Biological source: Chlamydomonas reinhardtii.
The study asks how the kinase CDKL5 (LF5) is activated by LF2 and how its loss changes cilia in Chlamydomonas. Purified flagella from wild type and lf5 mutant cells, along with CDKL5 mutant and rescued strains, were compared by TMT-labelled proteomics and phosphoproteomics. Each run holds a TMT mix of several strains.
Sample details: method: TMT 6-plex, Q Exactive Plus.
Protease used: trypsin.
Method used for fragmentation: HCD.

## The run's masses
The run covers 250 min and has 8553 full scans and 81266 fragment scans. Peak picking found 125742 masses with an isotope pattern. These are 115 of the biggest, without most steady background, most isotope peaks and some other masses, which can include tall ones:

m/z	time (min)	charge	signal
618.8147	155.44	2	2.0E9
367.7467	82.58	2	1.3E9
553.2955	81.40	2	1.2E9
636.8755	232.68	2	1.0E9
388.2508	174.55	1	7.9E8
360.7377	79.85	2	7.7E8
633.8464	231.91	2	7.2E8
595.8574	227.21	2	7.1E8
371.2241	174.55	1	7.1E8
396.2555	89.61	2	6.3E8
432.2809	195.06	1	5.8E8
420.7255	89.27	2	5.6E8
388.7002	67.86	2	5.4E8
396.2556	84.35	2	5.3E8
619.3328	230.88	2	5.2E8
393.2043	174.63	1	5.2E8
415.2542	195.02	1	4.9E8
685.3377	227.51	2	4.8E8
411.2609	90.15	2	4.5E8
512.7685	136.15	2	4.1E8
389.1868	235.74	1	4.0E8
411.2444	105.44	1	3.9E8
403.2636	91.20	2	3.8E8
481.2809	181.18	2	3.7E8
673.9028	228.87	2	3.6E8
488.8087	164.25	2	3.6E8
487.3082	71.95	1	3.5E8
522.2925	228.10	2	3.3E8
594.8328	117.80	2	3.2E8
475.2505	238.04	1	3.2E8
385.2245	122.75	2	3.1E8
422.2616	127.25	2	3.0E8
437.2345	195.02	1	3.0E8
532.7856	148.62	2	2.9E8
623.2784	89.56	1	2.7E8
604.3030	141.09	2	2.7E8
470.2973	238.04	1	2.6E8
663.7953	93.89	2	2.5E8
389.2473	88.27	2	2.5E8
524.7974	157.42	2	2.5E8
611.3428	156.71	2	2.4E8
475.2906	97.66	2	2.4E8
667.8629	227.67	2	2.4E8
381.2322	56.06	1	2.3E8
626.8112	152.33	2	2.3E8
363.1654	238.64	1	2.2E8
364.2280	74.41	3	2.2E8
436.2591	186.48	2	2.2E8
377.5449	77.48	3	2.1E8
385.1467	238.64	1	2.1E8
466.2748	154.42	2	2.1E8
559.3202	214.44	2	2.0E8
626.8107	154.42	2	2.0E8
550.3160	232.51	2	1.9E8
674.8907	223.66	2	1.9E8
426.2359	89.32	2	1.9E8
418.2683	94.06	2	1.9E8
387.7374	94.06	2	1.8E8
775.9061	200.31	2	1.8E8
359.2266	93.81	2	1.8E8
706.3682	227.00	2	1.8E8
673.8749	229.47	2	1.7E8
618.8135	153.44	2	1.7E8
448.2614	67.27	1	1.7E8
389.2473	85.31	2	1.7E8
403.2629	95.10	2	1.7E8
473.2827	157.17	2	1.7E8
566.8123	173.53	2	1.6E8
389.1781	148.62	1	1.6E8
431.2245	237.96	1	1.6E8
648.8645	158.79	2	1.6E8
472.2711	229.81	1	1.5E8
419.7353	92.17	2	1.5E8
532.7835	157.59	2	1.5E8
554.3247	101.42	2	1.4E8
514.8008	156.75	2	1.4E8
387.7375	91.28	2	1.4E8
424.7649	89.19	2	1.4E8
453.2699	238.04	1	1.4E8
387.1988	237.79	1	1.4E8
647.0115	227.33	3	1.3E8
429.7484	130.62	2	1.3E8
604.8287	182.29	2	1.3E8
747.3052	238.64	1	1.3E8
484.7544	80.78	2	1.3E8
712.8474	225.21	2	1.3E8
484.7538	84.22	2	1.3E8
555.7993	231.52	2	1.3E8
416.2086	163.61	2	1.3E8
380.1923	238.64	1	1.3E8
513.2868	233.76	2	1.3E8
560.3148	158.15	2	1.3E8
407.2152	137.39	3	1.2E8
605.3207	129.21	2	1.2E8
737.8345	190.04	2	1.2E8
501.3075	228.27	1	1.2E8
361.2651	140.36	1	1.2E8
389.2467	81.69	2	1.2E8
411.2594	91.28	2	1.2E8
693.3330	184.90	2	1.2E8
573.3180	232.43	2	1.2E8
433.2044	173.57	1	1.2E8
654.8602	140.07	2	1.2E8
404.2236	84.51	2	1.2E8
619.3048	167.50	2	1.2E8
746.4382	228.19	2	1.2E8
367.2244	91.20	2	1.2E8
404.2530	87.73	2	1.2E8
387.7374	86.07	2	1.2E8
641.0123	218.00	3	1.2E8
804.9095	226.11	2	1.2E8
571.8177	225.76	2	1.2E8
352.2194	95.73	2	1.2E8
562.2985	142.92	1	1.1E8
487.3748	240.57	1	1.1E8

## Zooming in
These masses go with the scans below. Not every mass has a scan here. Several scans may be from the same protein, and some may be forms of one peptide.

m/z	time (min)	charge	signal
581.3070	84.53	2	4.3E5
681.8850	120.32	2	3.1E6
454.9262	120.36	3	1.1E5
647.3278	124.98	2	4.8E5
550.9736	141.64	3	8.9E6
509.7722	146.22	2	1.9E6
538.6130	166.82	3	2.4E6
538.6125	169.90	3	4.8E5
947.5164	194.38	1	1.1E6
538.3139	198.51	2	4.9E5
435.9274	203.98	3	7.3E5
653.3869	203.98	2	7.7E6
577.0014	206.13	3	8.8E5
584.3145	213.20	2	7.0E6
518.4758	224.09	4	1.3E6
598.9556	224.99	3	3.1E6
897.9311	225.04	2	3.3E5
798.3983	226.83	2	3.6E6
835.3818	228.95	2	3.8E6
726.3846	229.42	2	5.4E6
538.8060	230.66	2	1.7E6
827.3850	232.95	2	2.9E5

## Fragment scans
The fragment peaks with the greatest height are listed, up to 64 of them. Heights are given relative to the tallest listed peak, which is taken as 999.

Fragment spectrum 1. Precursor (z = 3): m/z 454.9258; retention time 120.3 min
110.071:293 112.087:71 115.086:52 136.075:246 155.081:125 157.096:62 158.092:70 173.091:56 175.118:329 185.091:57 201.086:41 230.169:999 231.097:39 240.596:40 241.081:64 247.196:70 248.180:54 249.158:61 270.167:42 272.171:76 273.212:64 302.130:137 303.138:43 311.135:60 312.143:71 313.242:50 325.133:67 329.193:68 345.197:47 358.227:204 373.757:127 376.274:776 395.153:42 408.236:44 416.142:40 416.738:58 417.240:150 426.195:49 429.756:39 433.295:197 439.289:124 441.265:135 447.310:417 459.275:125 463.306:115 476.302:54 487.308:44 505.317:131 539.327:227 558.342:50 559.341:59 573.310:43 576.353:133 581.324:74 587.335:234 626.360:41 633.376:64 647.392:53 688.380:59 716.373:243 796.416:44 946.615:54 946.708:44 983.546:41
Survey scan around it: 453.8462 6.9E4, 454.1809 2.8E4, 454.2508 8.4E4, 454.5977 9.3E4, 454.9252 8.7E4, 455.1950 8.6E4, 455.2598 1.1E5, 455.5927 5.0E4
Assigned peaks: y1 +K[TMT6plex] (376.274); y2 +A (447.310); y3 +E (576.353); y4 +A (647.392); b1 +[TMT6plex]-Q (358.227); b2 +T (459.275); b3 +Q (587.335); b4 +E (716.373); y3-H2O (558.342); b2-H2O (441.265); a3 (559.341); a4 (688.380); whole tag (230.169)
Call: [TMT6plex]-QTQEAEAK[TMT6plex], probability 99%
Protein: Dynein axonemal heavy chain 7 (CHLRE_05g244250v5, A0A2K3DSC5)

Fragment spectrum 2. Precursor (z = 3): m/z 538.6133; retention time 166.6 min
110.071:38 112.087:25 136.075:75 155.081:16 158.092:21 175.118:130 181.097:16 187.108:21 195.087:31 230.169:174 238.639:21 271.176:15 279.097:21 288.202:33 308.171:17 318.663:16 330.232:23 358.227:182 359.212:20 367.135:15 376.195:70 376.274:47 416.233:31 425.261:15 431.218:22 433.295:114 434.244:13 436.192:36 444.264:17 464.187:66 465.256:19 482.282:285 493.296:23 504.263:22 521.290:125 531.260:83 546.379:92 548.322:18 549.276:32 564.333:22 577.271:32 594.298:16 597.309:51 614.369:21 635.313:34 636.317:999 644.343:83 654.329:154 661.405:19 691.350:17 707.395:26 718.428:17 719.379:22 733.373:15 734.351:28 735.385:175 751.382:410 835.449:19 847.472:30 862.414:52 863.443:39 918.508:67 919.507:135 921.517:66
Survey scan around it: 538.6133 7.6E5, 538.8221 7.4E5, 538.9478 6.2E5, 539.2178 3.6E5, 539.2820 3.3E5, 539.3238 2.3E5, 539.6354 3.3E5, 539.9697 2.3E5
Assigned peaks: y1 +R (175.118); y2 +I (288.202); y3 +H (425.261); y4 +G (482.282); y5 +D (597.309); y6 +G (654.329); y7 +P (751.382); y7(2+) (376.195); b1 +[TMT6plex]-Q (358.227); b2 +Y (521.290); b3 +D (636.317); b4 +V (735.385); b5 +Q (863.443); y1-NH3 (158.092); y2-NH3 (271.176); y4-NH3 (465.256); y6-H2O(2+) (318.663); y7-H2O (733.373); y7-NH3 (734.351); y8-NH3 (862.414); y8-H2O(2+) (431.218); b2-NH3 (504.263); a1 (330.232); a2 (493.296); a4 (707.395); a5 (835.449); internal-PG (155.081); internal-GH (195.087); internal-YD (279.097); internal-GHI (308.171); internal-GDGH (367.135); internal-PGDGH (464.187); internal-PGDGHI (577.271); imm H (110.071); imm R-NH3 (112.087); imm Y (136.075); whole tag (230.169)
Call: [TMT6plex]-QYDVQPGDGHIR, probability 99%
Protein: Dynein axonemal heavy chain 7 (CHLRE_05g244250v5, A0A2K3DSC5)

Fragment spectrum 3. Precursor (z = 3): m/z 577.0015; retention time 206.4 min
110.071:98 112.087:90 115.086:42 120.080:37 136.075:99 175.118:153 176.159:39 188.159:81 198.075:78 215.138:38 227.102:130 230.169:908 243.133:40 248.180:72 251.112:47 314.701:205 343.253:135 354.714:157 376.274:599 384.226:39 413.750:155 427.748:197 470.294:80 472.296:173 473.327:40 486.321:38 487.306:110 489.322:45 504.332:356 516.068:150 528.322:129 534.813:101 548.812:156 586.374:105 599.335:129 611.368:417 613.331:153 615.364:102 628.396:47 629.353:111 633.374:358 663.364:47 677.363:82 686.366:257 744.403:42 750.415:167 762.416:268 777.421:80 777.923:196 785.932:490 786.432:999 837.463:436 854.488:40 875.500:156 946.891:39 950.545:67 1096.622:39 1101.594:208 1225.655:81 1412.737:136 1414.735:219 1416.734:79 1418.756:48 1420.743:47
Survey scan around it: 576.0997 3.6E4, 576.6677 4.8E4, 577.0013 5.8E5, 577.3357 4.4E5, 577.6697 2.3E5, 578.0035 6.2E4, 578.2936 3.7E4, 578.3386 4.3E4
Assigned peaks: y1 +K[TMT6plex] (376.274); y2 +Q (504.332); y3 +E (633.374); y4 +E (762.416); y5 +L (875.500); y7 +PE (1101.594); y8(2+) +R (629.353); b1 +[TMT6plex]-L (343.253); b2 +E (472.296); b3 +R (628.396); b3(2+) (314.701); b5 +PE (854.488); b5(2+) (427.748); b7 +LE (1096.622); b7(2+) (548.812); b8 +E (1225.655); b8(2+) (613.331); b9(2+) +Q (677.363); y2-H2O (486.321); y2-NH3 (487.306); y3-H2O (615.364); y4-H2O (744.403); b3-NH3 (611.368); b4-NH3(2+) (354.714); b5-NH3 (837.463); b6-NH3 (950.545); internal-EL-CO (215.138); internal-PE (227.102); internal-EL (243.133); imm R-NH3 (112.087); whole tag (230.169)
Call: [TMT6plex]-LERPELEEQK[TMT6plex], probability 99%
Protein: Dynein axonemal heavy chain 7 (CHLRE_05g244250v5, A0A2K3DSC5)

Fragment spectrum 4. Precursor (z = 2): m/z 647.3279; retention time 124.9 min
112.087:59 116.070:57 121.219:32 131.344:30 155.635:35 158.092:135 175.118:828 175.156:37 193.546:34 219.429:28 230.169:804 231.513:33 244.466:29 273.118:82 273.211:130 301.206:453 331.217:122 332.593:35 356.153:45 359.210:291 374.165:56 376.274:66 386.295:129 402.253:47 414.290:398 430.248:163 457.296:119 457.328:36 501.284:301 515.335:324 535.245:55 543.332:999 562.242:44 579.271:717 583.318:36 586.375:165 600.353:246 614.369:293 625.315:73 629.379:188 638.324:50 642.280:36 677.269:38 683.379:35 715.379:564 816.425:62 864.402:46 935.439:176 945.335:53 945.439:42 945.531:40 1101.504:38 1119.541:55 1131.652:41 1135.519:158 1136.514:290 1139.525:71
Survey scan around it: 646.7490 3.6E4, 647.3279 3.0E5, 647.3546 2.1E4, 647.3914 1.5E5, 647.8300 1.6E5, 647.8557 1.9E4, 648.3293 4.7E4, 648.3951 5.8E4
Assigned peaks: y1 +R (175.118); y5 (579.271); y8 +AVD (864.402); y9 +A (935.439); b1 +[TMT6plex]-E (359.210); b2 +A (430.248); b3 +A (501.284); b4 +V (600.353); b5 +D (715.379); b6 +T (816.425); b9 +STD (1119.541); y1-NH3 (158.092); y2-NH3 (273.118); y3-NH3 (374.165); y5-NH3 (562.242); y6-NH3 (677.269); a1 (331.217); a2 (402.253); p-H2O(2+) (638.324); imm R-NH3 (112.087); whole tag (230.169)
Call: [TMT6plex]-EAAVDTSTDR, probability 95%
Protein: Dynein axonemal heavy chain 7 (CHLRE_05g244250v5, A0A2K3DSC5)

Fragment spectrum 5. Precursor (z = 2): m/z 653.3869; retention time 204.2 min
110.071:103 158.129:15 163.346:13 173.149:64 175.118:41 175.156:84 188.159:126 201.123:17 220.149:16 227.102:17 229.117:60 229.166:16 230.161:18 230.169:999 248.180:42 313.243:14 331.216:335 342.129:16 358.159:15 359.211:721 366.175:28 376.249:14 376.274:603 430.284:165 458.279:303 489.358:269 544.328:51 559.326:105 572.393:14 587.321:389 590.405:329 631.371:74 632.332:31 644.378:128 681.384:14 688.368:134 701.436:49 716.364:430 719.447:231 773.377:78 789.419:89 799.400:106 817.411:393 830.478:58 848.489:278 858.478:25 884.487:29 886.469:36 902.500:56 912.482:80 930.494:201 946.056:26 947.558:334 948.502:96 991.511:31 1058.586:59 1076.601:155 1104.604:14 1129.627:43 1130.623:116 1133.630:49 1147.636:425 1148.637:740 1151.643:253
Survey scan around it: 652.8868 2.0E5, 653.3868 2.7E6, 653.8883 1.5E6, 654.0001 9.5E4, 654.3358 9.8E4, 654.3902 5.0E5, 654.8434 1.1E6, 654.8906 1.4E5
Assigned peaks: y1 +K[TMT6plex] (376.274); y2 +L (489.358); y3 +T (590.405); y4 +E (719.447); y5 +E (848.489); y6 +V (947.558); b1 +[TMT6plex]-E (359.211); b2 +V (458.279); b3 +E (587.321); b4 +E (716.364); b5 +T (817.411); b6 +L (930.494); y3-H2O (572.393); y4-H2O (701.436); y5-H2O (830.478); b5-H2O (799.400); b6-H2O (912.482); a1 (331.216); a2 (430.284); a3 (559.326); a4 (688.368); a5 (789.419); a6 (902.500); p-H2O(2+) (644.378); internal-VE-CO (201.123); internal-VE (229.117); internal-VEE (358.159); whole tag (230.169)
Call: [TMT6plex]-EVEETLK[TMT6plex], probability 99%
Protein: Dynein axonemal heavy chain 7 (CHLRE_05g244250v5, A0A2K3DSC5)

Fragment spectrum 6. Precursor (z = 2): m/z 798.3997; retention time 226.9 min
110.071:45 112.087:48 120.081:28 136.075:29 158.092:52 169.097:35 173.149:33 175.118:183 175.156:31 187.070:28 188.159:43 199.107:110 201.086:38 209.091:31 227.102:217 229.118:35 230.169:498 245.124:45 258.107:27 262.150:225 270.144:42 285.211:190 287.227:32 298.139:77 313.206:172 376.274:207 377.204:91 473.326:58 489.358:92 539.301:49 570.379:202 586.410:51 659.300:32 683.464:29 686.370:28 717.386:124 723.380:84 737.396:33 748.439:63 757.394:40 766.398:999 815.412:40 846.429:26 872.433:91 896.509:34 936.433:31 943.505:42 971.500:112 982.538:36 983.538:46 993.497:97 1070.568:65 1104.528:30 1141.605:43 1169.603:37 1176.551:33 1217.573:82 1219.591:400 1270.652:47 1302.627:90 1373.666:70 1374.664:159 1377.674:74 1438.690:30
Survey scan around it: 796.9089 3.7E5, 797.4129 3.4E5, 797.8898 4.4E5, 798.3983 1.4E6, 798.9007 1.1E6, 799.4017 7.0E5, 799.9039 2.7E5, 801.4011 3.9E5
Assigned peaks: y1 +R (175.118); y2 +S (262.150); y7 (717.386); y8 +E (846.429); y9 +F (993.497); y11 +PE (1219.591); b1 +[TMT6plex]-M[Oxidation] (377.204); b6 (936.433); y1-NH3 (158.092); y2-NH3 (245.124); y10-H2O (1104.528); b3-CH4SO (539.301); b4-CH4SO (686.370); b5-CH4SO (815.412); b6-CH4SO (872.433); b7-CH4SO (971.500); b8-CH4SO (1070.568); b9-CH4SO (1141.605); b10-CH4SO (1270.652); p-CH4SO(2+) (766.398); internal-PEFEGV (659.300); imm R-NH3 (112.087); imm F (120.081); whole tag (230.169)
Call: [TMT6plex]-M[Oxidation]PEFEGVVAESR, probability 99%
Protein: Dynein axonemal heavy chain 7 (CHLRE_05g244250v5, A0A2K3DSC5)

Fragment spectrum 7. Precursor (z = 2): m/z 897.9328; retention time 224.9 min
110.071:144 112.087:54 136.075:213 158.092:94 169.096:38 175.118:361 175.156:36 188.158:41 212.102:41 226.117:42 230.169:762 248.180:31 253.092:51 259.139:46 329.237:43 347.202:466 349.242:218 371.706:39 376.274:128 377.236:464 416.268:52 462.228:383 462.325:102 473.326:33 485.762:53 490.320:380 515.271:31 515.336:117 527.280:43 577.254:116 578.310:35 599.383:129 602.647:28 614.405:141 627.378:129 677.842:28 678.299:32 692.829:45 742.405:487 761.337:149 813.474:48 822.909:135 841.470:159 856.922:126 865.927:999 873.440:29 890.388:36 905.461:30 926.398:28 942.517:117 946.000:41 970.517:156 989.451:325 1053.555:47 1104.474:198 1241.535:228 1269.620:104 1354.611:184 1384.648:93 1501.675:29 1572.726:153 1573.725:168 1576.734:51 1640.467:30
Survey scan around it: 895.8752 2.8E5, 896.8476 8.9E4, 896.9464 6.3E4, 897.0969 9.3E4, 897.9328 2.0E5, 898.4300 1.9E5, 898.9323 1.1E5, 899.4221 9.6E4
Assigned peaks: y1 +R (175.118); y3 +AT (347.202); y4 +D (462.228); y5 +D (577.254); y6 +T (678.299); b1 +[TMT6plex]-F (377.236); b2 +L (490.320); b3 +H (627.378); b4 +D (742.405); b5 +V (841.470); b6 +E (970.517); b6(2+) (485.762); y1-NH3 (158.092); y2-NH3 (259.139); y7-CH4SO (761.337); y9-CH4SO (989.451); y10-CH4SO (1104.474); y11-CH4SO (1241.535); y12-CH4SO (1354.611); b7-CH4SO (1053.555); b9-CH4SO (1269.620); b10-CH4SO (1384.648); b11-H2O (1501.675); a1 (349.242); a2 (462.325); a3 (599.383); a5 (813.474); a6 (942.517); p-CH4SO(2+) (865.927); internal-HD (253.092); imm H (110.071); imm R-NH3 (112.087); whole tag (230.169)
Call: [TMT6plex]-FLHDVEM[Oxidation]TDDATR, probability 99%
Protein: Dynein axonemal heavy chain 7 (CHLRE_05g244250v5, A0A2K3DSC5)

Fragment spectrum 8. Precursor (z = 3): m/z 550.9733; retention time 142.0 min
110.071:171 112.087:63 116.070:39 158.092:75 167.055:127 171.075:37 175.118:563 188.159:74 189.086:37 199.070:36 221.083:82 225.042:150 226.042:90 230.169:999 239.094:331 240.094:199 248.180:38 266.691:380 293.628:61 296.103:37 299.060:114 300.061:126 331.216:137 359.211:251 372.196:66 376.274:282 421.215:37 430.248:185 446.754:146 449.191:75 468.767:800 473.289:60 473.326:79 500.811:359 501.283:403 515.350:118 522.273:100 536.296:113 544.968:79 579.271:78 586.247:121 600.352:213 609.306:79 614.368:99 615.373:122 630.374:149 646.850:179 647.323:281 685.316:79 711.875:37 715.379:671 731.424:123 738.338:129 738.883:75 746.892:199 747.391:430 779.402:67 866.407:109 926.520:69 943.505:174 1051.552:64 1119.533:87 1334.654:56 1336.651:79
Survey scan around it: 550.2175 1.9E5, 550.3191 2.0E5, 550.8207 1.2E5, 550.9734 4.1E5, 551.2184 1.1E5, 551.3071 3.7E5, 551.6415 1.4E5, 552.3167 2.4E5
Compared with scan 4, this peptide measures about 357.26 Da heavier. Recurring here: scan 4's b1, b2, b3, b4, b5 and b9.
Assigned peaks: y1 +K[TMT6plex] (376.274); y2(2+) +R (266.691); y6(2+) (468.767); y7 +D (1051.552); y10(2+) +AAV (646.850); b1 +[TMT6plex]-E (359.211); b2 +A (430.248); b3 +A (501.283); b4 +V (600.352); b5 +D (715.379); b9 (1119.533); y2-NH3 (515.350); y3-NH3 (630.374); y4-NH3 (731.424); a1 (331.216); a3 (473.289); p-H2O(3+) (544.968); imm R-NH3 (112.087); whole tag (230.169)
Call: [TMT6plex]-EAAVDTSTDRK[TMT6plex], probability 99%
Protein: Dynein axonemal heavy chain 7 (CHLRE_05g244250v5, A0A2K3DSC5)

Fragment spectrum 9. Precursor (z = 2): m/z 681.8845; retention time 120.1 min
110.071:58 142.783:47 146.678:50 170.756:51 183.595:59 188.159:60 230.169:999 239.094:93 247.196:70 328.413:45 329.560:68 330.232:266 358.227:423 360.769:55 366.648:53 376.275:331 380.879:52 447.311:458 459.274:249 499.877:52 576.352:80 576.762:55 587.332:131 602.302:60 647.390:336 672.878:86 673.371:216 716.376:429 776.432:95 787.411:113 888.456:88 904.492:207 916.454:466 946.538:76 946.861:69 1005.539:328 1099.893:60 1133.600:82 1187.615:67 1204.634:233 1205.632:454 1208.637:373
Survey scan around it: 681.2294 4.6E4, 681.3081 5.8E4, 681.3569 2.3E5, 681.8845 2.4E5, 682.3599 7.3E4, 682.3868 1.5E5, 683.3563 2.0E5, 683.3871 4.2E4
The same neutral mass as scan 1, at another charge and at about the same time. Recurring here: scan 1's b1, b2, b3, b4, y1, y2, y3 and y4.
Assigned peaks: y1 +K[TMT6plex] (376.275); y2 +A (447.311); y3 +E (576.352); y4 +A (647.390); y5 +E (776.432); y6 +Q (904.492); y7 +T (1005.539); b1 +[TMT6plex]-Q (358.227); b2 +T (459.274); b3 +Q (587.332); b4 +E (716.376); b5 +A (787.411); b6 +E (916.454); a1 (330.232); a6 (888.456); p-H2O(2+) (672.878); p-NH3(2+) (673.371); whole tag (230.169)
Call: [TMT6plex]-QTQEAEAK[TMT6plex], probability 99%
Protein: Dynein axonemal heavy chain 7 (CHLRE_05g244250v5, A0A2K3DSC5)

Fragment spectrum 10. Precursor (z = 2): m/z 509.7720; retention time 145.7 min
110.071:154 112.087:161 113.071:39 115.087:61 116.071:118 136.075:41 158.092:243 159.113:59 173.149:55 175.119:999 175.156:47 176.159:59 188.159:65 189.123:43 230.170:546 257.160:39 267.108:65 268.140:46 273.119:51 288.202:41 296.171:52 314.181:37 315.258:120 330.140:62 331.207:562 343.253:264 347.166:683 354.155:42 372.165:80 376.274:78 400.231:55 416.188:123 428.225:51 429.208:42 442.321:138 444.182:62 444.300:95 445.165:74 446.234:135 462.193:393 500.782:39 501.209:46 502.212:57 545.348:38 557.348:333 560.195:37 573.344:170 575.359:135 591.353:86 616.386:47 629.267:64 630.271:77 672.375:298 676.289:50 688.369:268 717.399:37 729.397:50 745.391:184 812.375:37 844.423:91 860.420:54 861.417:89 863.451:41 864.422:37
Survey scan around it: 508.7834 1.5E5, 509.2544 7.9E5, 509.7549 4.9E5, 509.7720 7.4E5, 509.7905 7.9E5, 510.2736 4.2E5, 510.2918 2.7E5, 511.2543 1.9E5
Assigned peaks: y1 +R (175.119); y3 +GD (347.166); y4 +D (462.193); y6 +VD (676.289); b1 +[TMT6plex]-L (343.253); b2 +V (442.321); b3 +D (557.348); b4 +D (672.375); b5 +G (729.397); b6 +D (844.423); y1-NH3 (158.092); y2-NH3 (273.119); y3-NH3 (330.140); y4-H2O (444.182); y4-NH3 (445.165); y5-NH3 (560.195); a1 (315.258); imm R-NH3 (112.087); whole tag (230.170)
Call: [TMT6plex]-LVDDGDR, probability 99%
Protein: Dynein axonemal heavy chain 7 (CHLRE_05g244250v5, A0A2K3DSC5)

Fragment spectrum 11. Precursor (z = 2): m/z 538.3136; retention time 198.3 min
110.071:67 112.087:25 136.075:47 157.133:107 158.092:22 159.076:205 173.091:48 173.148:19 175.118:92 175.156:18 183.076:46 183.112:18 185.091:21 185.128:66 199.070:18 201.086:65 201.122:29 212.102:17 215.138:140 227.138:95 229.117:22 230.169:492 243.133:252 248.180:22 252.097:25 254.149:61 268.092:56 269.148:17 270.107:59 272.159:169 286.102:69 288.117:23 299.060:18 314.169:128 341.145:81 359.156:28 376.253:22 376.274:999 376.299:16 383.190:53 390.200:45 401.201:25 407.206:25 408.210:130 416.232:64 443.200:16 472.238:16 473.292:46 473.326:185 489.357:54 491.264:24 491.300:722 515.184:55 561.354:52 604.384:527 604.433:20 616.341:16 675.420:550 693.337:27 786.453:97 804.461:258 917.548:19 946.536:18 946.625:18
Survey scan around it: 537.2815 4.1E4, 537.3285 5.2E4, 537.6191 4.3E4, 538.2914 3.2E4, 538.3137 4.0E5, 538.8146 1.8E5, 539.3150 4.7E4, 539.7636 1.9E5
Assigned peaks: y1 +K[TMT6plex] (376.274); y2 +D (491.300); y3 +L (604.384); y4 +A (675.420); y5 +E (804.461); y6 +I (917.548); b2 +SA (159.076); b3 +I (272.159); b4 +E (401.201); b5 +A (472.238); y2-H2O (473.292); y5-H2O (786.453); b3-H2O (254.149); b4-H2O (383.190); internal-AI-CO (157.133); internal-EA-CO (173.091); internal-EA-H2O (183.076); internal-AI (185.128); internal-EA (201.086); internal-LD-CO (201.122); internal-IE-CO (215.138); internal-LD (229.117); internal-IE (243.133); internal-AIE (314.169); whole tag (230.169)
Call: SAIEALDK[TMT6plex], probability 99%
Protein: Dynein axonemal heavy chain 7 (CHLRE_05g244250v5, A0A2K3DSC5)

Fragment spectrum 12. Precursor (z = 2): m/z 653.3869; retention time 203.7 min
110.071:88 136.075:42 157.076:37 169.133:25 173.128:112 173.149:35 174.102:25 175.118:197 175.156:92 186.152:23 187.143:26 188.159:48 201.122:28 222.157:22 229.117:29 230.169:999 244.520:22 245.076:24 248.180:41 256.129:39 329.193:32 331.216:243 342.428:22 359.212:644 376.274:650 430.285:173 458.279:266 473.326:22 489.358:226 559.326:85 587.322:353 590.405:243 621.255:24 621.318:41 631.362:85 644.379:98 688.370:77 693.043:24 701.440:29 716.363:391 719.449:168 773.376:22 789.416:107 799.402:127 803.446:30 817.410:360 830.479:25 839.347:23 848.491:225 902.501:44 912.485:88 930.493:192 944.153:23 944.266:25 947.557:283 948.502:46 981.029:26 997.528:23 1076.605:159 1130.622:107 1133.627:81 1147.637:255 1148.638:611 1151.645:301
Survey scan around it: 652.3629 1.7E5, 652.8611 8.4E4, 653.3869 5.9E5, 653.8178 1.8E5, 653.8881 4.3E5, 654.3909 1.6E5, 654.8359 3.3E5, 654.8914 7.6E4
Same precursor as scan 5. The peaks in common include that scan's b5, b6, y1, y2, y3, y4, y5 and y6.
Assigned peaks: y1 +K[TMT6plex] (376.274); y2 +L (489.358); y3 +T (590.405); y4 +E (719.449); y5 +E (848.491); y6 +V (947.557); b1 +[TMT6plex]-E (359.212); b2 +V (458.279); b3 +E (587.322); b4 +E (716.363); b5 +T (817.410); b6 +L (930.493); y4-H2O (701.440); y5-H2O (830.479); b5-H2O (799.402); b6-H2O (912.485); a1 (331.216); a2 (430.285); a3 (559.326); a4 (688.370); a5 (789.416); a6 (902.501); p-H2O(2+) (644.379); internal-VE-CO (201.122); internal-VE (229.117); whole tag (230.169)
Call: [TMT6plex]-EVEETLK[TMT6plex], probability 99%
Protein: Dynein axonemal heavy chain 7 (CHLRE_05g244250v5, A0A2K3DSC5)

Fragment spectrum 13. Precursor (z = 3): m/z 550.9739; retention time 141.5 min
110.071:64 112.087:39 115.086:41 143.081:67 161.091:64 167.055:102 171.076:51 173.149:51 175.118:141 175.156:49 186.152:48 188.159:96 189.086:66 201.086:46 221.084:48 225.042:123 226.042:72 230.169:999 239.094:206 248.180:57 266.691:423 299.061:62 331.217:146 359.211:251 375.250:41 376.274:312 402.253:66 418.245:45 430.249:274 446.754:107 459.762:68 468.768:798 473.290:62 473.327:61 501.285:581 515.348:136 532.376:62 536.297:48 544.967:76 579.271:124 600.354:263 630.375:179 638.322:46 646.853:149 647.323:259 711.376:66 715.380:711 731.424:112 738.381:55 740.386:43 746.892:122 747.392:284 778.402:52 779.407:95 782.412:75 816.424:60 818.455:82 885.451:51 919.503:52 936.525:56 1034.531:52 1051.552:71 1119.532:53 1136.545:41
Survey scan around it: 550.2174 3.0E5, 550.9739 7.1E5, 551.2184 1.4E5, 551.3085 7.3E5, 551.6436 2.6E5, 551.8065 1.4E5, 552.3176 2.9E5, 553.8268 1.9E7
Same precursor as scan 8. Shared peaks include scan 8's b4, b5, b9, y1, y2(2+), y6(2+), y7 and y10(2+).
Assigned peaks: y1 +K[TMT6plex] (376.274); y2 +R (532.376); y2(2+) (266.691); y5(2+) +STD (418.245); y6 +T (936.525); y6(2+) (468.768); y7 +D (1051.552); y10(2+) +AAV (646.853); b1 +[TMT6plex]-E (359.211); b2 +A (430.249); b3 +A (501.285); b4 +V (600.354); b5 +D (715.380); b6 +T (816.424); b9 +STD (1119.532); b10(2+) +R (638.322); y2-NH3 (515.348); y3-NH3 (630.375); y4-NH3 (731.424); y5-NH3 (818.455); y6-NH3 (919.503); y6-H2O(2+) (459.762); y7-NH3 (1034.531); b7-H2O (885.451); a1 (331.217); a2 (402.253); a3 (473.290); p-H2O(3+) (544.967); internal-AA-CO (115.086); internal-AA (143.081); internal-TS-CO (161.091); internal-TS-H2O (171.076); internal-TS (189.086); imm R-NH3 (112.087); whole tag (230.169)
Call: [TMT6plex]-EAAVDTSTDRK[TMT6plex], probability 99%
Protein: Dynein axonemal heavy chain 7 (CHLRE_05g244250v5, A0A2K3DSC5)

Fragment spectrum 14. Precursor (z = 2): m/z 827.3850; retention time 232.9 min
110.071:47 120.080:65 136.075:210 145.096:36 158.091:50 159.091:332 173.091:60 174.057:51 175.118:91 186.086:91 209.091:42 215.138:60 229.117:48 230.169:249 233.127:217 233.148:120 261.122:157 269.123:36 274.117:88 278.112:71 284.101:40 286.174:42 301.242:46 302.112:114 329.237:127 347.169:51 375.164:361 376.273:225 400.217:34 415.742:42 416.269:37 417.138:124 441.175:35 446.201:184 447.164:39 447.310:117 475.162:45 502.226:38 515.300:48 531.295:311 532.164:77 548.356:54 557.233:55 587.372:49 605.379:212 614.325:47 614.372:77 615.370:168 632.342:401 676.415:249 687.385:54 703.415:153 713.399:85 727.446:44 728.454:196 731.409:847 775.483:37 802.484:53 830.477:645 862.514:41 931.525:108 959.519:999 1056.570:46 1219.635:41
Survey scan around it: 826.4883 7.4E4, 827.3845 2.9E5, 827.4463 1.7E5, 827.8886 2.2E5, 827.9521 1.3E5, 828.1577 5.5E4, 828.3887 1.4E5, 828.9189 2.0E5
Assigned peaks: y1 +K[TMT6plex] (376.273); y2 +A (447.310); y3 +T (548.356); y4 +G (605.379); y5 +A (676.415); y6 +V (775.483); y7 +S (862.514); b1 +[Acetyl]-M (174.057); b3 +DW (475.162); y4-H2O (587.372); a3 (447.164); imm W (159.091); whole tag (230.169)
Call: [Acetyl]-MDWDDSSVAGTAK[TMT6plex], probability 99%
Protein: Dynein axonemal heavy chain 7 (CHLRE_05g244250v5, A0A2K3DSC5)

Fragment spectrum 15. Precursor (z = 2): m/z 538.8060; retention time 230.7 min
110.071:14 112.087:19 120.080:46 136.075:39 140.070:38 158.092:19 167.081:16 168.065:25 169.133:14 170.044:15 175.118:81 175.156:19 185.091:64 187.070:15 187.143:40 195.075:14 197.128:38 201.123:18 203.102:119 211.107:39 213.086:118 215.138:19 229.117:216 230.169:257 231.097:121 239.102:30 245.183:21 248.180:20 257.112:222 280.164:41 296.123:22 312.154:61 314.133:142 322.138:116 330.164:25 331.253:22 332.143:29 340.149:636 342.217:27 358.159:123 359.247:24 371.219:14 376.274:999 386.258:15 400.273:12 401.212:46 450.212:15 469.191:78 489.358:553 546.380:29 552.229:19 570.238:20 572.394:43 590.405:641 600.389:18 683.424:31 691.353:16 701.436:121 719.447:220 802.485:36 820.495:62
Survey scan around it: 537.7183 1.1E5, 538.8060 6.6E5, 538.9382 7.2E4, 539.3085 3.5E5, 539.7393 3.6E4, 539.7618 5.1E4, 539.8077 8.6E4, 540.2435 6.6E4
Relative to scan 5, this peptide measures about 229.16 Da lighter. Recurring here: scan 5's y1, y2, y3 and y4. Shifted by that mass: scan 5's b2 to 229.117, b3 to 358.159.
Assigned peaks: y1 +K[TMT6plex] (376.274); y2 +L (489.358); y3 +T (590.405); y4 +E (719.447); b2 +EV (229.117); b3 +E (358.159); y1-NH3 (359.247); y3-H2O (572.394); y4-H2O (701.436); b2-H2O (211.107); b3-H2O (340.149); b4-H2O (469.191); b5-H2O (570.238); a2 (201.123); a3 (330.164); internal-TL-CO (187.143); internal-TL-H2O (197.128); internal-ET-CO (203.102); internal-ET-H2O (213.086); internal-TL (215.138); internal-ET (231.097); whole tag (230.169)
Call: EVEETLK[TMT6plex], probability 98%
Protein: Dynein axonemal heavy chain 7 (CHLRE_05g244250v5, A0A2K3DSC5)

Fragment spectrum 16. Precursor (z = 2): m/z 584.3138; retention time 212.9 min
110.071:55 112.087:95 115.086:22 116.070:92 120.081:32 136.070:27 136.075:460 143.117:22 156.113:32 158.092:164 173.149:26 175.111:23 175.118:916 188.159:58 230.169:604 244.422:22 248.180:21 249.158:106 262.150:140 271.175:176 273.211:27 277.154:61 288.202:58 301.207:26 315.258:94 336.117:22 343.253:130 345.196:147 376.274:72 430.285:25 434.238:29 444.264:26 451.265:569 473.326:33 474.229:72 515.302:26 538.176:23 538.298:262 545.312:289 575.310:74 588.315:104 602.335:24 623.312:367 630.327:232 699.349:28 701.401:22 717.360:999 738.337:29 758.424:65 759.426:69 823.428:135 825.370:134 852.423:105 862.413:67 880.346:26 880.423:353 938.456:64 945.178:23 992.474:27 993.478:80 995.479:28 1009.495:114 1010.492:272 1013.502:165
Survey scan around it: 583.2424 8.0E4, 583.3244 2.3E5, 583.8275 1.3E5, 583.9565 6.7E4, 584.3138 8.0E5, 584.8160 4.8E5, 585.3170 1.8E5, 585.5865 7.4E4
Assigned peaks: y1 +R (175.118); y2 +I (288.202); y3 +Y (451.265); y5 +GD (623.312); y6 +D (738.337); y7 +S (825.370); b1 +[TMT6plex]-L (343.253); b2 +S (430.285); b3 +D (545.312); b4 +G (602.335); b5 +D (717.360); b6 +Y (880.423); y1-NH3 (158.092); y2-NH3 (271.175); y3-NH3 (434.238); b5-H2O (699.349); b6-H2O (862.413); a1 (315.258); a6 (852.423); p-H2O(2+) (575.310); internal-YI-CO (249.158); internal-YI (277.154); internal-GDY (336.117); imm R-NH3 (112.087); imm Y (136.075); whole tag (230.169)
Call: [TMT6plex]-LSDGDYIR, probability 90%
Protein: Dynein axonemal heavy chain 7 (CHLRE_05g244250v5, A0A2K3DSC5)

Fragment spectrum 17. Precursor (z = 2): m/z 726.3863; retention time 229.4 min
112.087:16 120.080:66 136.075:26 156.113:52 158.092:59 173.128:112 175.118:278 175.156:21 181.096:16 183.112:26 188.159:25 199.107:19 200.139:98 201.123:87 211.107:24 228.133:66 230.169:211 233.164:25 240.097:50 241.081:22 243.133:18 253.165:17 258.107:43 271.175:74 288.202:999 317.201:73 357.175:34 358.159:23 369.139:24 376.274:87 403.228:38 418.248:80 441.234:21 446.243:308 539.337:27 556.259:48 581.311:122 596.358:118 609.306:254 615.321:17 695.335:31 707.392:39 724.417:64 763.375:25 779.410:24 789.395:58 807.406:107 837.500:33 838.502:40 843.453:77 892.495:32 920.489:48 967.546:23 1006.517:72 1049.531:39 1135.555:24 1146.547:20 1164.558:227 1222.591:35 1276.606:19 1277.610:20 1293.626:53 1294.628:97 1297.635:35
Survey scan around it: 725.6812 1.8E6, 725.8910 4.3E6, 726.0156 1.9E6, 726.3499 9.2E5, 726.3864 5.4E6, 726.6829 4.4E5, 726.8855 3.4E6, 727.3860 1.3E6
Assigned peaks: y1 +R (175.118); y2 +I (288.202); y3 +D (403.228); y7 (843.453); y8 +Y (1006.517); y9 +E (1135.555); b1 +[TMT6plex]-S (317.201); b2 +E (446.243); b3 +Y (609.306); b5 +PT (807.406); b6 +L (920.489); b7 +E (1049.531); b8 +D (1164.558); y1-NH3 (158.092); y2-NH3 (271.175); b5-H2O (789.395); b8-H2O (1146.547); a2 (418.248); a3 (581.311); a5 (779.410); a6 (892.495); internal-PT-H2O (181.096); internal-PT (199.107); internal-LE (243.133); internal-LED (358.159); internal-PTLE (441.234); internal-PTLED (556.259); imm R-NH3 (112.087); imm Y (136.075); whole tag (230.169)
Call: [TMT6plex]-SEYPTLEDIR, probability 99%
Protein: Dynein axonemal heavy chain 7 (CHLRE_05g244250v5, A0A2K3DSC5)

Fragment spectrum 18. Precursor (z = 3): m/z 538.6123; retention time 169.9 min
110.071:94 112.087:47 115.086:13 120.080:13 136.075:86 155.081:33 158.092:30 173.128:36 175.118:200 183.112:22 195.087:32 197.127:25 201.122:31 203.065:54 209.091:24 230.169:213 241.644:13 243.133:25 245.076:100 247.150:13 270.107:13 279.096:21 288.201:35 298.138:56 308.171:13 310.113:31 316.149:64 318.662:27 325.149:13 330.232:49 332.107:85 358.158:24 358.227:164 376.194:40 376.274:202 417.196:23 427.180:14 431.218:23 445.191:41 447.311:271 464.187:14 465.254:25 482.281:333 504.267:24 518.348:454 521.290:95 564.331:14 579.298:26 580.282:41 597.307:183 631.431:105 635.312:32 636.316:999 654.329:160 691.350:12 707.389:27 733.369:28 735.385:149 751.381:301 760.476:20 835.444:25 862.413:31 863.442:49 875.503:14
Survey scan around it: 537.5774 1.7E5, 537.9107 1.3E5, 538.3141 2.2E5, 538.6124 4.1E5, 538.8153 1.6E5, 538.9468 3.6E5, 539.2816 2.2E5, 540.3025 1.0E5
The same precursor as scan 2, but 3 min later. Shared peaks include scan 2's b5, y1, y2, y4, y5, y6, y7 and y7(2+).
Assigned peaks: y1 +R (175.118); y2 +I (288.201); y4 +GH (482.281); y4(2+) (241.644); y5 +D (597.307); y6 +G (654.329); y7 +P (751.381); y7(2+) (376.194); b1 +[TMT6plex]-Q (358.227); b2 +Y (521.290); b3 +D (636.316); b4 +V (735.385); b5 +Q (863.442); y1-NH3 (158.092); y4-NH3 (465.254); y5-H2O (579.298); y5-NH3 (580.282); y6-H2O(2+) (318.662); y7-H2O (733.369); y8-NH3 (862.413); y8-H2O(2+) (431.218); b2-NH3 (504.267); a1 (330.232); a4 (707.389); a5 (835.444); internal-PG (155.081); internal-GH (195.087); internal-PGD (270.107); internal-YD (279.096); internal-GHI (308.171); internal-DGH (310.113); internal-PGDGH (464.187); imm H (110.071); imm R-NH3 (112.087); imm Y (136.075); whole tag (230.169)
Call: [TMT6plex]-QYDVQPGDGHIR, probability 99%
Protein: Dynein axonemal heavy chain 7 (CHLRE_05g244250v5, A0A2K3DSC5)

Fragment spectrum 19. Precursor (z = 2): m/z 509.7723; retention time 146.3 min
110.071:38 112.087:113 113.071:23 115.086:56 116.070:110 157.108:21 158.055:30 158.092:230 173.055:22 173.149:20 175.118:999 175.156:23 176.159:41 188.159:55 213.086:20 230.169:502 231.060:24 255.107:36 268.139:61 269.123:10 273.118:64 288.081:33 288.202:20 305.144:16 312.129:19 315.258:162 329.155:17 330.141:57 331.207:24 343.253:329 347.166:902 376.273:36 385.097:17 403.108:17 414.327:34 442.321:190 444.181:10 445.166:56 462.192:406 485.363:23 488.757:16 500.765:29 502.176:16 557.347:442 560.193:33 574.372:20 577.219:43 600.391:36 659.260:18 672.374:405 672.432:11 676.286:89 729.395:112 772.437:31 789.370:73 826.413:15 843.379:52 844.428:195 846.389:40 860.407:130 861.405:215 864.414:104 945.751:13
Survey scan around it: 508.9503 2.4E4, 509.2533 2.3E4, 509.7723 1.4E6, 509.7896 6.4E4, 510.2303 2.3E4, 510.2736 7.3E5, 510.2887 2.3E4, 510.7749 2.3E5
Same precursor as scan 10. Shared peaks include that scan's b3, b4, b5, b6, y1, y3, y4 and y6.
Assigned peaks: y1 +R (175.118); y3 +GD (347.166); y4 +D (462.192); y5 +D (577.219); y6 +V (676.286); b1 +[TMT6plex]-L (343.253); b2 +V (442.321); b3 +D (557.347); b4 +D (672.374); b5 +G (729.395); b6 +D (844.428); y1-H2O (157.108); y1-NH3 (158.092); y2-NH3 (273.118); y3-H2O (329.155); y3-NH3 (330.141); y4-H2O (444.181); y4-NH3 (445.166); y5-NH3 (560.193); y6-NH3 (659.260); b6-H2O (826.413); a1 (315.258); a2 (414.327); p-H2O(2+) (500.765); internal-DG (173.055); internal-DD (231.060); internal-DDG (288.081); internal-DDGD (403.108); imm R-NH3 (112.087); whole tag (230.169)
Call: [TMT6plex]-LVDDGDR, probability 99%
Protein: Dynein axonemal heavy chain 7 (CHLRE_05g244250v5, A0A2K3DSC5)

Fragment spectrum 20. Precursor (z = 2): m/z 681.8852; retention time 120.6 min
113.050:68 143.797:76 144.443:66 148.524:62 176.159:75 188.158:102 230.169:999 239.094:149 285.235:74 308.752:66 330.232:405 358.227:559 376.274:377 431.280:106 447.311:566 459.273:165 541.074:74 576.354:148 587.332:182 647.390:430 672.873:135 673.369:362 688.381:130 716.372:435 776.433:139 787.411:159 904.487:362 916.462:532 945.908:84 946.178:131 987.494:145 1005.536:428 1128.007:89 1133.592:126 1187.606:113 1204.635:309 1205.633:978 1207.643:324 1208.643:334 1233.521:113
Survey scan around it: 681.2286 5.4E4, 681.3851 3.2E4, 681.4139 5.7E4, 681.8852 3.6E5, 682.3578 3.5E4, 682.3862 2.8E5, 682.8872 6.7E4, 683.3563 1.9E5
The same neutral mass as scan 1, in a different charge state and at about the same time. The peaks in common include that scan's b1, b2, b3, b4, y1, y2, y3 and y4.
Assigned peaks: y1 +K[TMT6plex] (376.274); y2 +A (447.311); y3 +E (576.354); y4 +A (647.390); y5 +E (776.433); y6 +Q (904.487); y7 +T (1005.536); b1 +[TMT6plex]-Q (358.227); b2 +T (459.273); b3 +Q (587.332); b4 +E (716.372); b5 +A (787.411); b6 +E (916.462); b7 +A (987.494); a1 (330.232); a2 (431.280); a4 (688.381); p-H2O(2+) (672.873); p-NH3(2+) (673.369); whole tag (230.169)
Call: [TMT6plex]-QTQEAEAK[TMT6plex], probability 99%
Protein: Dynein axonemal heavy chain 7 (CHLRE_05g244250v5, A0A2K3DSC5)

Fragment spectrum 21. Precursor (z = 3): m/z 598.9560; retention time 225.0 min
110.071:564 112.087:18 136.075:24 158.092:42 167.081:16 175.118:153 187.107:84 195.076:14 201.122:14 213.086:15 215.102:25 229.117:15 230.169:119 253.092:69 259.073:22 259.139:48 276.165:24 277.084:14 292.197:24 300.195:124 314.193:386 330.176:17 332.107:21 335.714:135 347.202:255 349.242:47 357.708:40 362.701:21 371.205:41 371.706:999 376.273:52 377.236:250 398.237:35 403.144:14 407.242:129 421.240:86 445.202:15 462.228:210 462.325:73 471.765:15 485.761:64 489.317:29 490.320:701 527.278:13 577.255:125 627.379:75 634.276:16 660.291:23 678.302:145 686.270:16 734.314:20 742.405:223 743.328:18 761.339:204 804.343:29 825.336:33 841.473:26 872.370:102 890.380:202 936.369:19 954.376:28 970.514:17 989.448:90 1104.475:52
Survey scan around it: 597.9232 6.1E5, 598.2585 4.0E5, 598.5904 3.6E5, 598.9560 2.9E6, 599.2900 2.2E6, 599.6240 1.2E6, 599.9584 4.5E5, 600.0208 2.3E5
Same neutral mass as scan 7, at another charge and at about the same time. The peaks in common include that scan's b5, b6, b6(2+), y1, y3, y4, y5 and y6.
Assigned peaks: y1 +R (175.118); y2 +T (276.165); y3 +A (347.202); y4 +D (462.228); y5 +D (577.255); y6 +T (678.302); y7 +M[Oxidation] (825.336); y8 +E (954.376); b1 +[TMT6plex]-F (377.236); b2 +L (490.320); b3 +H (627.379); b3(2+) (314.193); b4 +D (742.405); b4(2+) (371.706); b5 +V (841.473); b5(2+) (421.240); b6 +E (970.514); b6(2+) (485.761); y1-NH3 (158.092); y2-NH3 (259.139); y3-NH3 (330.176); y4-NH3 (445.202); y6-H2O (660.291); y7-CH4SO (761.339); y8-CH4SO (890.380); y8-H2O (936.369); y9-CH4SO (989.448); y10-CH4SO (1104.475); b4-H2O(2+) (362.701); a1 (349.242); a2 (462.325); internal-DV-CO (187.107); internal-VE-CO (201.122); internal-DV (215.102); internal-VE (229.117); internal-HD (253.092); internal-EM[Oxidation]-H2O (259.073); internal-EM[Oxidation] (277.084); internal-TDD (332.107); internal-TDDA (403.144); imm H (110.071); imm R-NH3 (112.087); whole tag (230.169)
Call: [TMT6plex]-FLHDVEM[Oxidation]TDDATR, probability 99%
Protein: Dynein axonemal heavy chain 7 (CHLRE_05g244250v5, A0A2K3DSC5)

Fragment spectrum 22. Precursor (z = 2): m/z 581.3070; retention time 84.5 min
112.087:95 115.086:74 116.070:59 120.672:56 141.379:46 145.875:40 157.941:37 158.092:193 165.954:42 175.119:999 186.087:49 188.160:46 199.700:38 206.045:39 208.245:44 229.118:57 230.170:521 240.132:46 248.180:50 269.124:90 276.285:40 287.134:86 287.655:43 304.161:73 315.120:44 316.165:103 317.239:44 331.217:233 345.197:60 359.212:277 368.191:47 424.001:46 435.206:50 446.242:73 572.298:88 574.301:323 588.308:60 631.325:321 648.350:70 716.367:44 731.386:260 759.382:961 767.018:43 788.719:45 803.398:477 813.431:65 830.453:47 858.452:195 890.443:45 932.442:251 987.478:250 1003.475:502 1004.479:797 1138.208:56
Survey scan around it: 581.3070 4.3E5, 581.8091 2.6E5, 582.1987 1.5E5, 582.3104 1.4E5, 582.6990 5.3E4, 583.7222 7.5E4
Assigned peaks: y1 +R (175.119); y2 +E (304.161); y5 +GQV (588.308); y6 +Q (716.367); y7 +S (803.398); b1 +[TMT6plex]-E (359.212); b2 +S (446.242); b3 +Q (574.301); b4 +G (631.325); b5 +Q (759.382); b6 +V (858.452); y1-NH3 (158.092); y2-NH3 (287.134); a1 (331.217); a5 (731.386); a6 (830.453); p-H2O(2+) (572.298); internal-QG (186.087); internal-VE (229.118); imm R-NH3 (112.087); whole tag (230.170)
Call: [TMT6plex]-ESQGQVER, probability 99%
Protein: Dynein axonemal heavy chain 7 (CHLRE_05g244250v5, A0A2K3DSC5)

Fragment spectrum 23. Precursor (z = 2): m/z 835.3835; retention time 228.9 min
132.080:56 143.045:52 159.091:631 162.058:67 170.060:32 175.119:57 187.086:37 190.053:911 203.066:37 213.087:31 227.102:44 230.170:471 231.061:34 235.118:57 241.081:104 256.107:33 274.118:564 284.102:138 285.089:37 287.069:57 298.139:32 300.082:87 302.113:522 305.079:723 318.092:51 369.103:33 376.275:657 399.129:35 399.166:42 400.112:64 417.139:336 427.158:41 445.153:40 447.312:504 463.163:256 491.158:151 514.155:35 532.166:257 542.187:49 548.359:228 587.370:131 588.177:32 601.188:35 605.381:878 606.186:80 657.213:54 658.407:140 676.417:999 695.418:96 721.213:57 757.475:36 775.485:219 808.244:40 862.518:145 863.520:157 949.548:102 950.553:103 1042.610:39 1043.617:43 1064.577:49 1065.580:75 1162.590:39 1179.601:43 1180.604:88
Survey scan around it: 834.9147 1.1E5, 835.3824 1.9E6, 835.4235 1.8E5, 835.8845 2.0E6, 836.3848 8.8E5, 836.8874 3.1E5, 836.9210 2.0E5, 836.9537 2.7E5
Against scan 14, this peptide measures about 16.00 Da heavier. The peaks in common include scan 14's y1, y2, y3, y4, y5, y6 and y7. Moved by the same mass: that scan's b1 to 190.053, b3 to 491.158.
Assigned peaks: y1 +K[TMT6plex] (376.275); y2 +A (447.312); y3 +T (548.359); y4 +G (605.381); y5 +A (676.417); y6 +V (775.485); y7 +S (862.518); y8 +S (949.548); y9 +D (1064.577); y10 +D (1179.601); b1 +[Acetyl]-M[Oxidation] (190.053); b2 +D (305.079); b3 +W (491.158); b4 +D (606.186); b5 +D (721.213); b6 +S (808.244); y4-H2O (587.370); y5-H2O (658.407); y6-H2O (757.475); b2-CH4SO (241.081); b2-H2O (287.069); b3-CH4SO (427.158); b4-CH4SO (542.187); b4-H2O (588.177); b5-CH4SO (657.213); a1 (162.058); a3 (463.163); internal-DS (203.066); internal-DD (231.061); internal-DW-CO (274.118); internal-DDS-H2O (300.082); internal-DW (302.113); internal-DDS (318.092); internal-DWD (417.139); internal-DWDD (532.166); imm W (159.091); whole tag (230.170); y7 13C (863.520); y8 13C (950.553)
Call: [Acetyl]-M[Oxidation]DWDDSSVAGTAK[TMT6plex], probability 99%
Protein: Dynein axonemal heavy chain 7 (CHLRE_05g244250v5, A0A2K3DSC5)

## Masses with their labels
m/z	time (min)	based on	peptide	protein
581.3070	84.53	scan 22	[TMT6plex]-ESQGQVER	Dynein axonemal heavy chain 7 (A0A2K3DSC5)
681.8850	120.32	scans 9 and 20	[TMT6plex]-QTQEAEAK[TMT6plex]	Dynein axonemal heavy chain 7 (A0A2K3DSC5)
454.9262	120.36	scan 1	[TMT6plex]-QTQEAEAK[TMT6plex]	Dynein axonemal heavy chain 7 (A0A2K3DSC5)
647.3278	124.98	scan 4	[TMT6plex]-EAAVDTSTDR	Dynein axonemal heavy chain 7 (A0A2K3DSC5)
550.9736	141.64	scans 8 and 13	[TMT6plex]-EAAVDTSTDRK[TMT6plex]	Dynein axonemal heavy chain 7 (A0A2K3DSC5)
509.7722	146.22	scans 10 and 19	[TMT6plex]-LVDDGDR	Dynein axonemal heavy chain 7 (A0A2K3DSC5)
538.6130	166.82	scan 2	[TMT6plex]-QYDVQPGDGHIR	Dynein axonemal heavy chain 7 (A0A2K3DSC5)
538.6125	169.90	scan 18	[TMT6plex]-QYDVQPGDGHIR	Dynein axonemal heavy chain 7 (A0A2K3DSC5)
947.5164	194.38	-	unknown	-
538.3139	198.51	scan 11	SAIEALDK[TMT6plex]	Dynein axonemal heavy chain 7 (A0A2K3DSC5)
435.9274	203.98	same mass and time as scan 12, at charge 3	[TMT6plex]-EVEETLK[TMT6plex]	Dynein axonemal heavy chain 7 (A0A2K3DSC5)
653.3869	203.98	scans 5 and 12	[TMT6plex]-EVEETLK[TMT6plex]	Dynein axonemal heavy chain 7 (A0A2K3DSC5)
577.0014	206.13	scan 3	[TMT6plex]-LERPELEEQK[TMT6plex]	Dynein axonemal heavy chain 7 (A0A2K3DSC5)
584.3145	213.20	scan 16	[TMT6plex]-LSDGDYIR	Dynein axonemal heavy chain 7 (A0A2K3DSC5)
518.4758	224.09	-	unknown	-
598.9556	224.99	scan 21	[TMT6plex]-FLHDVEM[Oxidation]TDDATR	Dynein axonemal heavy chain 7 (A0A2K3DSC5)
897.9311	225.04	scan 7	[TMT6plex]-FLHDVEM[Oxidation]TDDATR	Dynein axonemal heavy chain 7 (A0A2K3DSC5)
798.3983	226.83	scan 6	[TMT6plex]-M[Oxidation]PEFEGVVAESR	Dynein axonemal heavy chain 7 (A0A2K3DSC5)
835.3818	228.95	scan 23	[Acetyl]-M[Oxidation]DWDDSSVAGTAK[TMT6plex]	Dynein axonemal heavy chain 7 (A0A2K3DSC5)
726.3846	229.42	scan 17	[TMT6plex]-SEYPTLEDIR	Dynein axonemal heavy chain 7 (A0A2K3DSC5)
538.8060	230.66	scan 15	EVEETLK[TMT6plex]	Dynein axonemal heavy chain 7 (A0A2K3DSC5)
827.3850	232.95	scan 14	[Acetyl]-MDWDDSSVAGTAK[TMT6plex]	Dynein axonemal heavy chain 7 (A0A2K3DSC5)

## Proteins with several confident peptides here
- Scans 1, 2, 3, 4, 5, 6, 7, 8, 9, 10, 11, 12, 13, 14, 15, 16, 17, 18, 19, 20, 21, 22 and 23: 14 peptides of Dynein axonemal heavy chain 7 (CHLRE_05g244250v5, A0A2K3DSC5). These scans cover residues 1-13, 626-637, 905-916, 1035-1044, 1417-1424, 1957-1967, 2272-2279, 2501-2507, 2793-2805, 2900-2906, 2911-2918, 3292-3299 and 3398-3407 of its 4309 residues.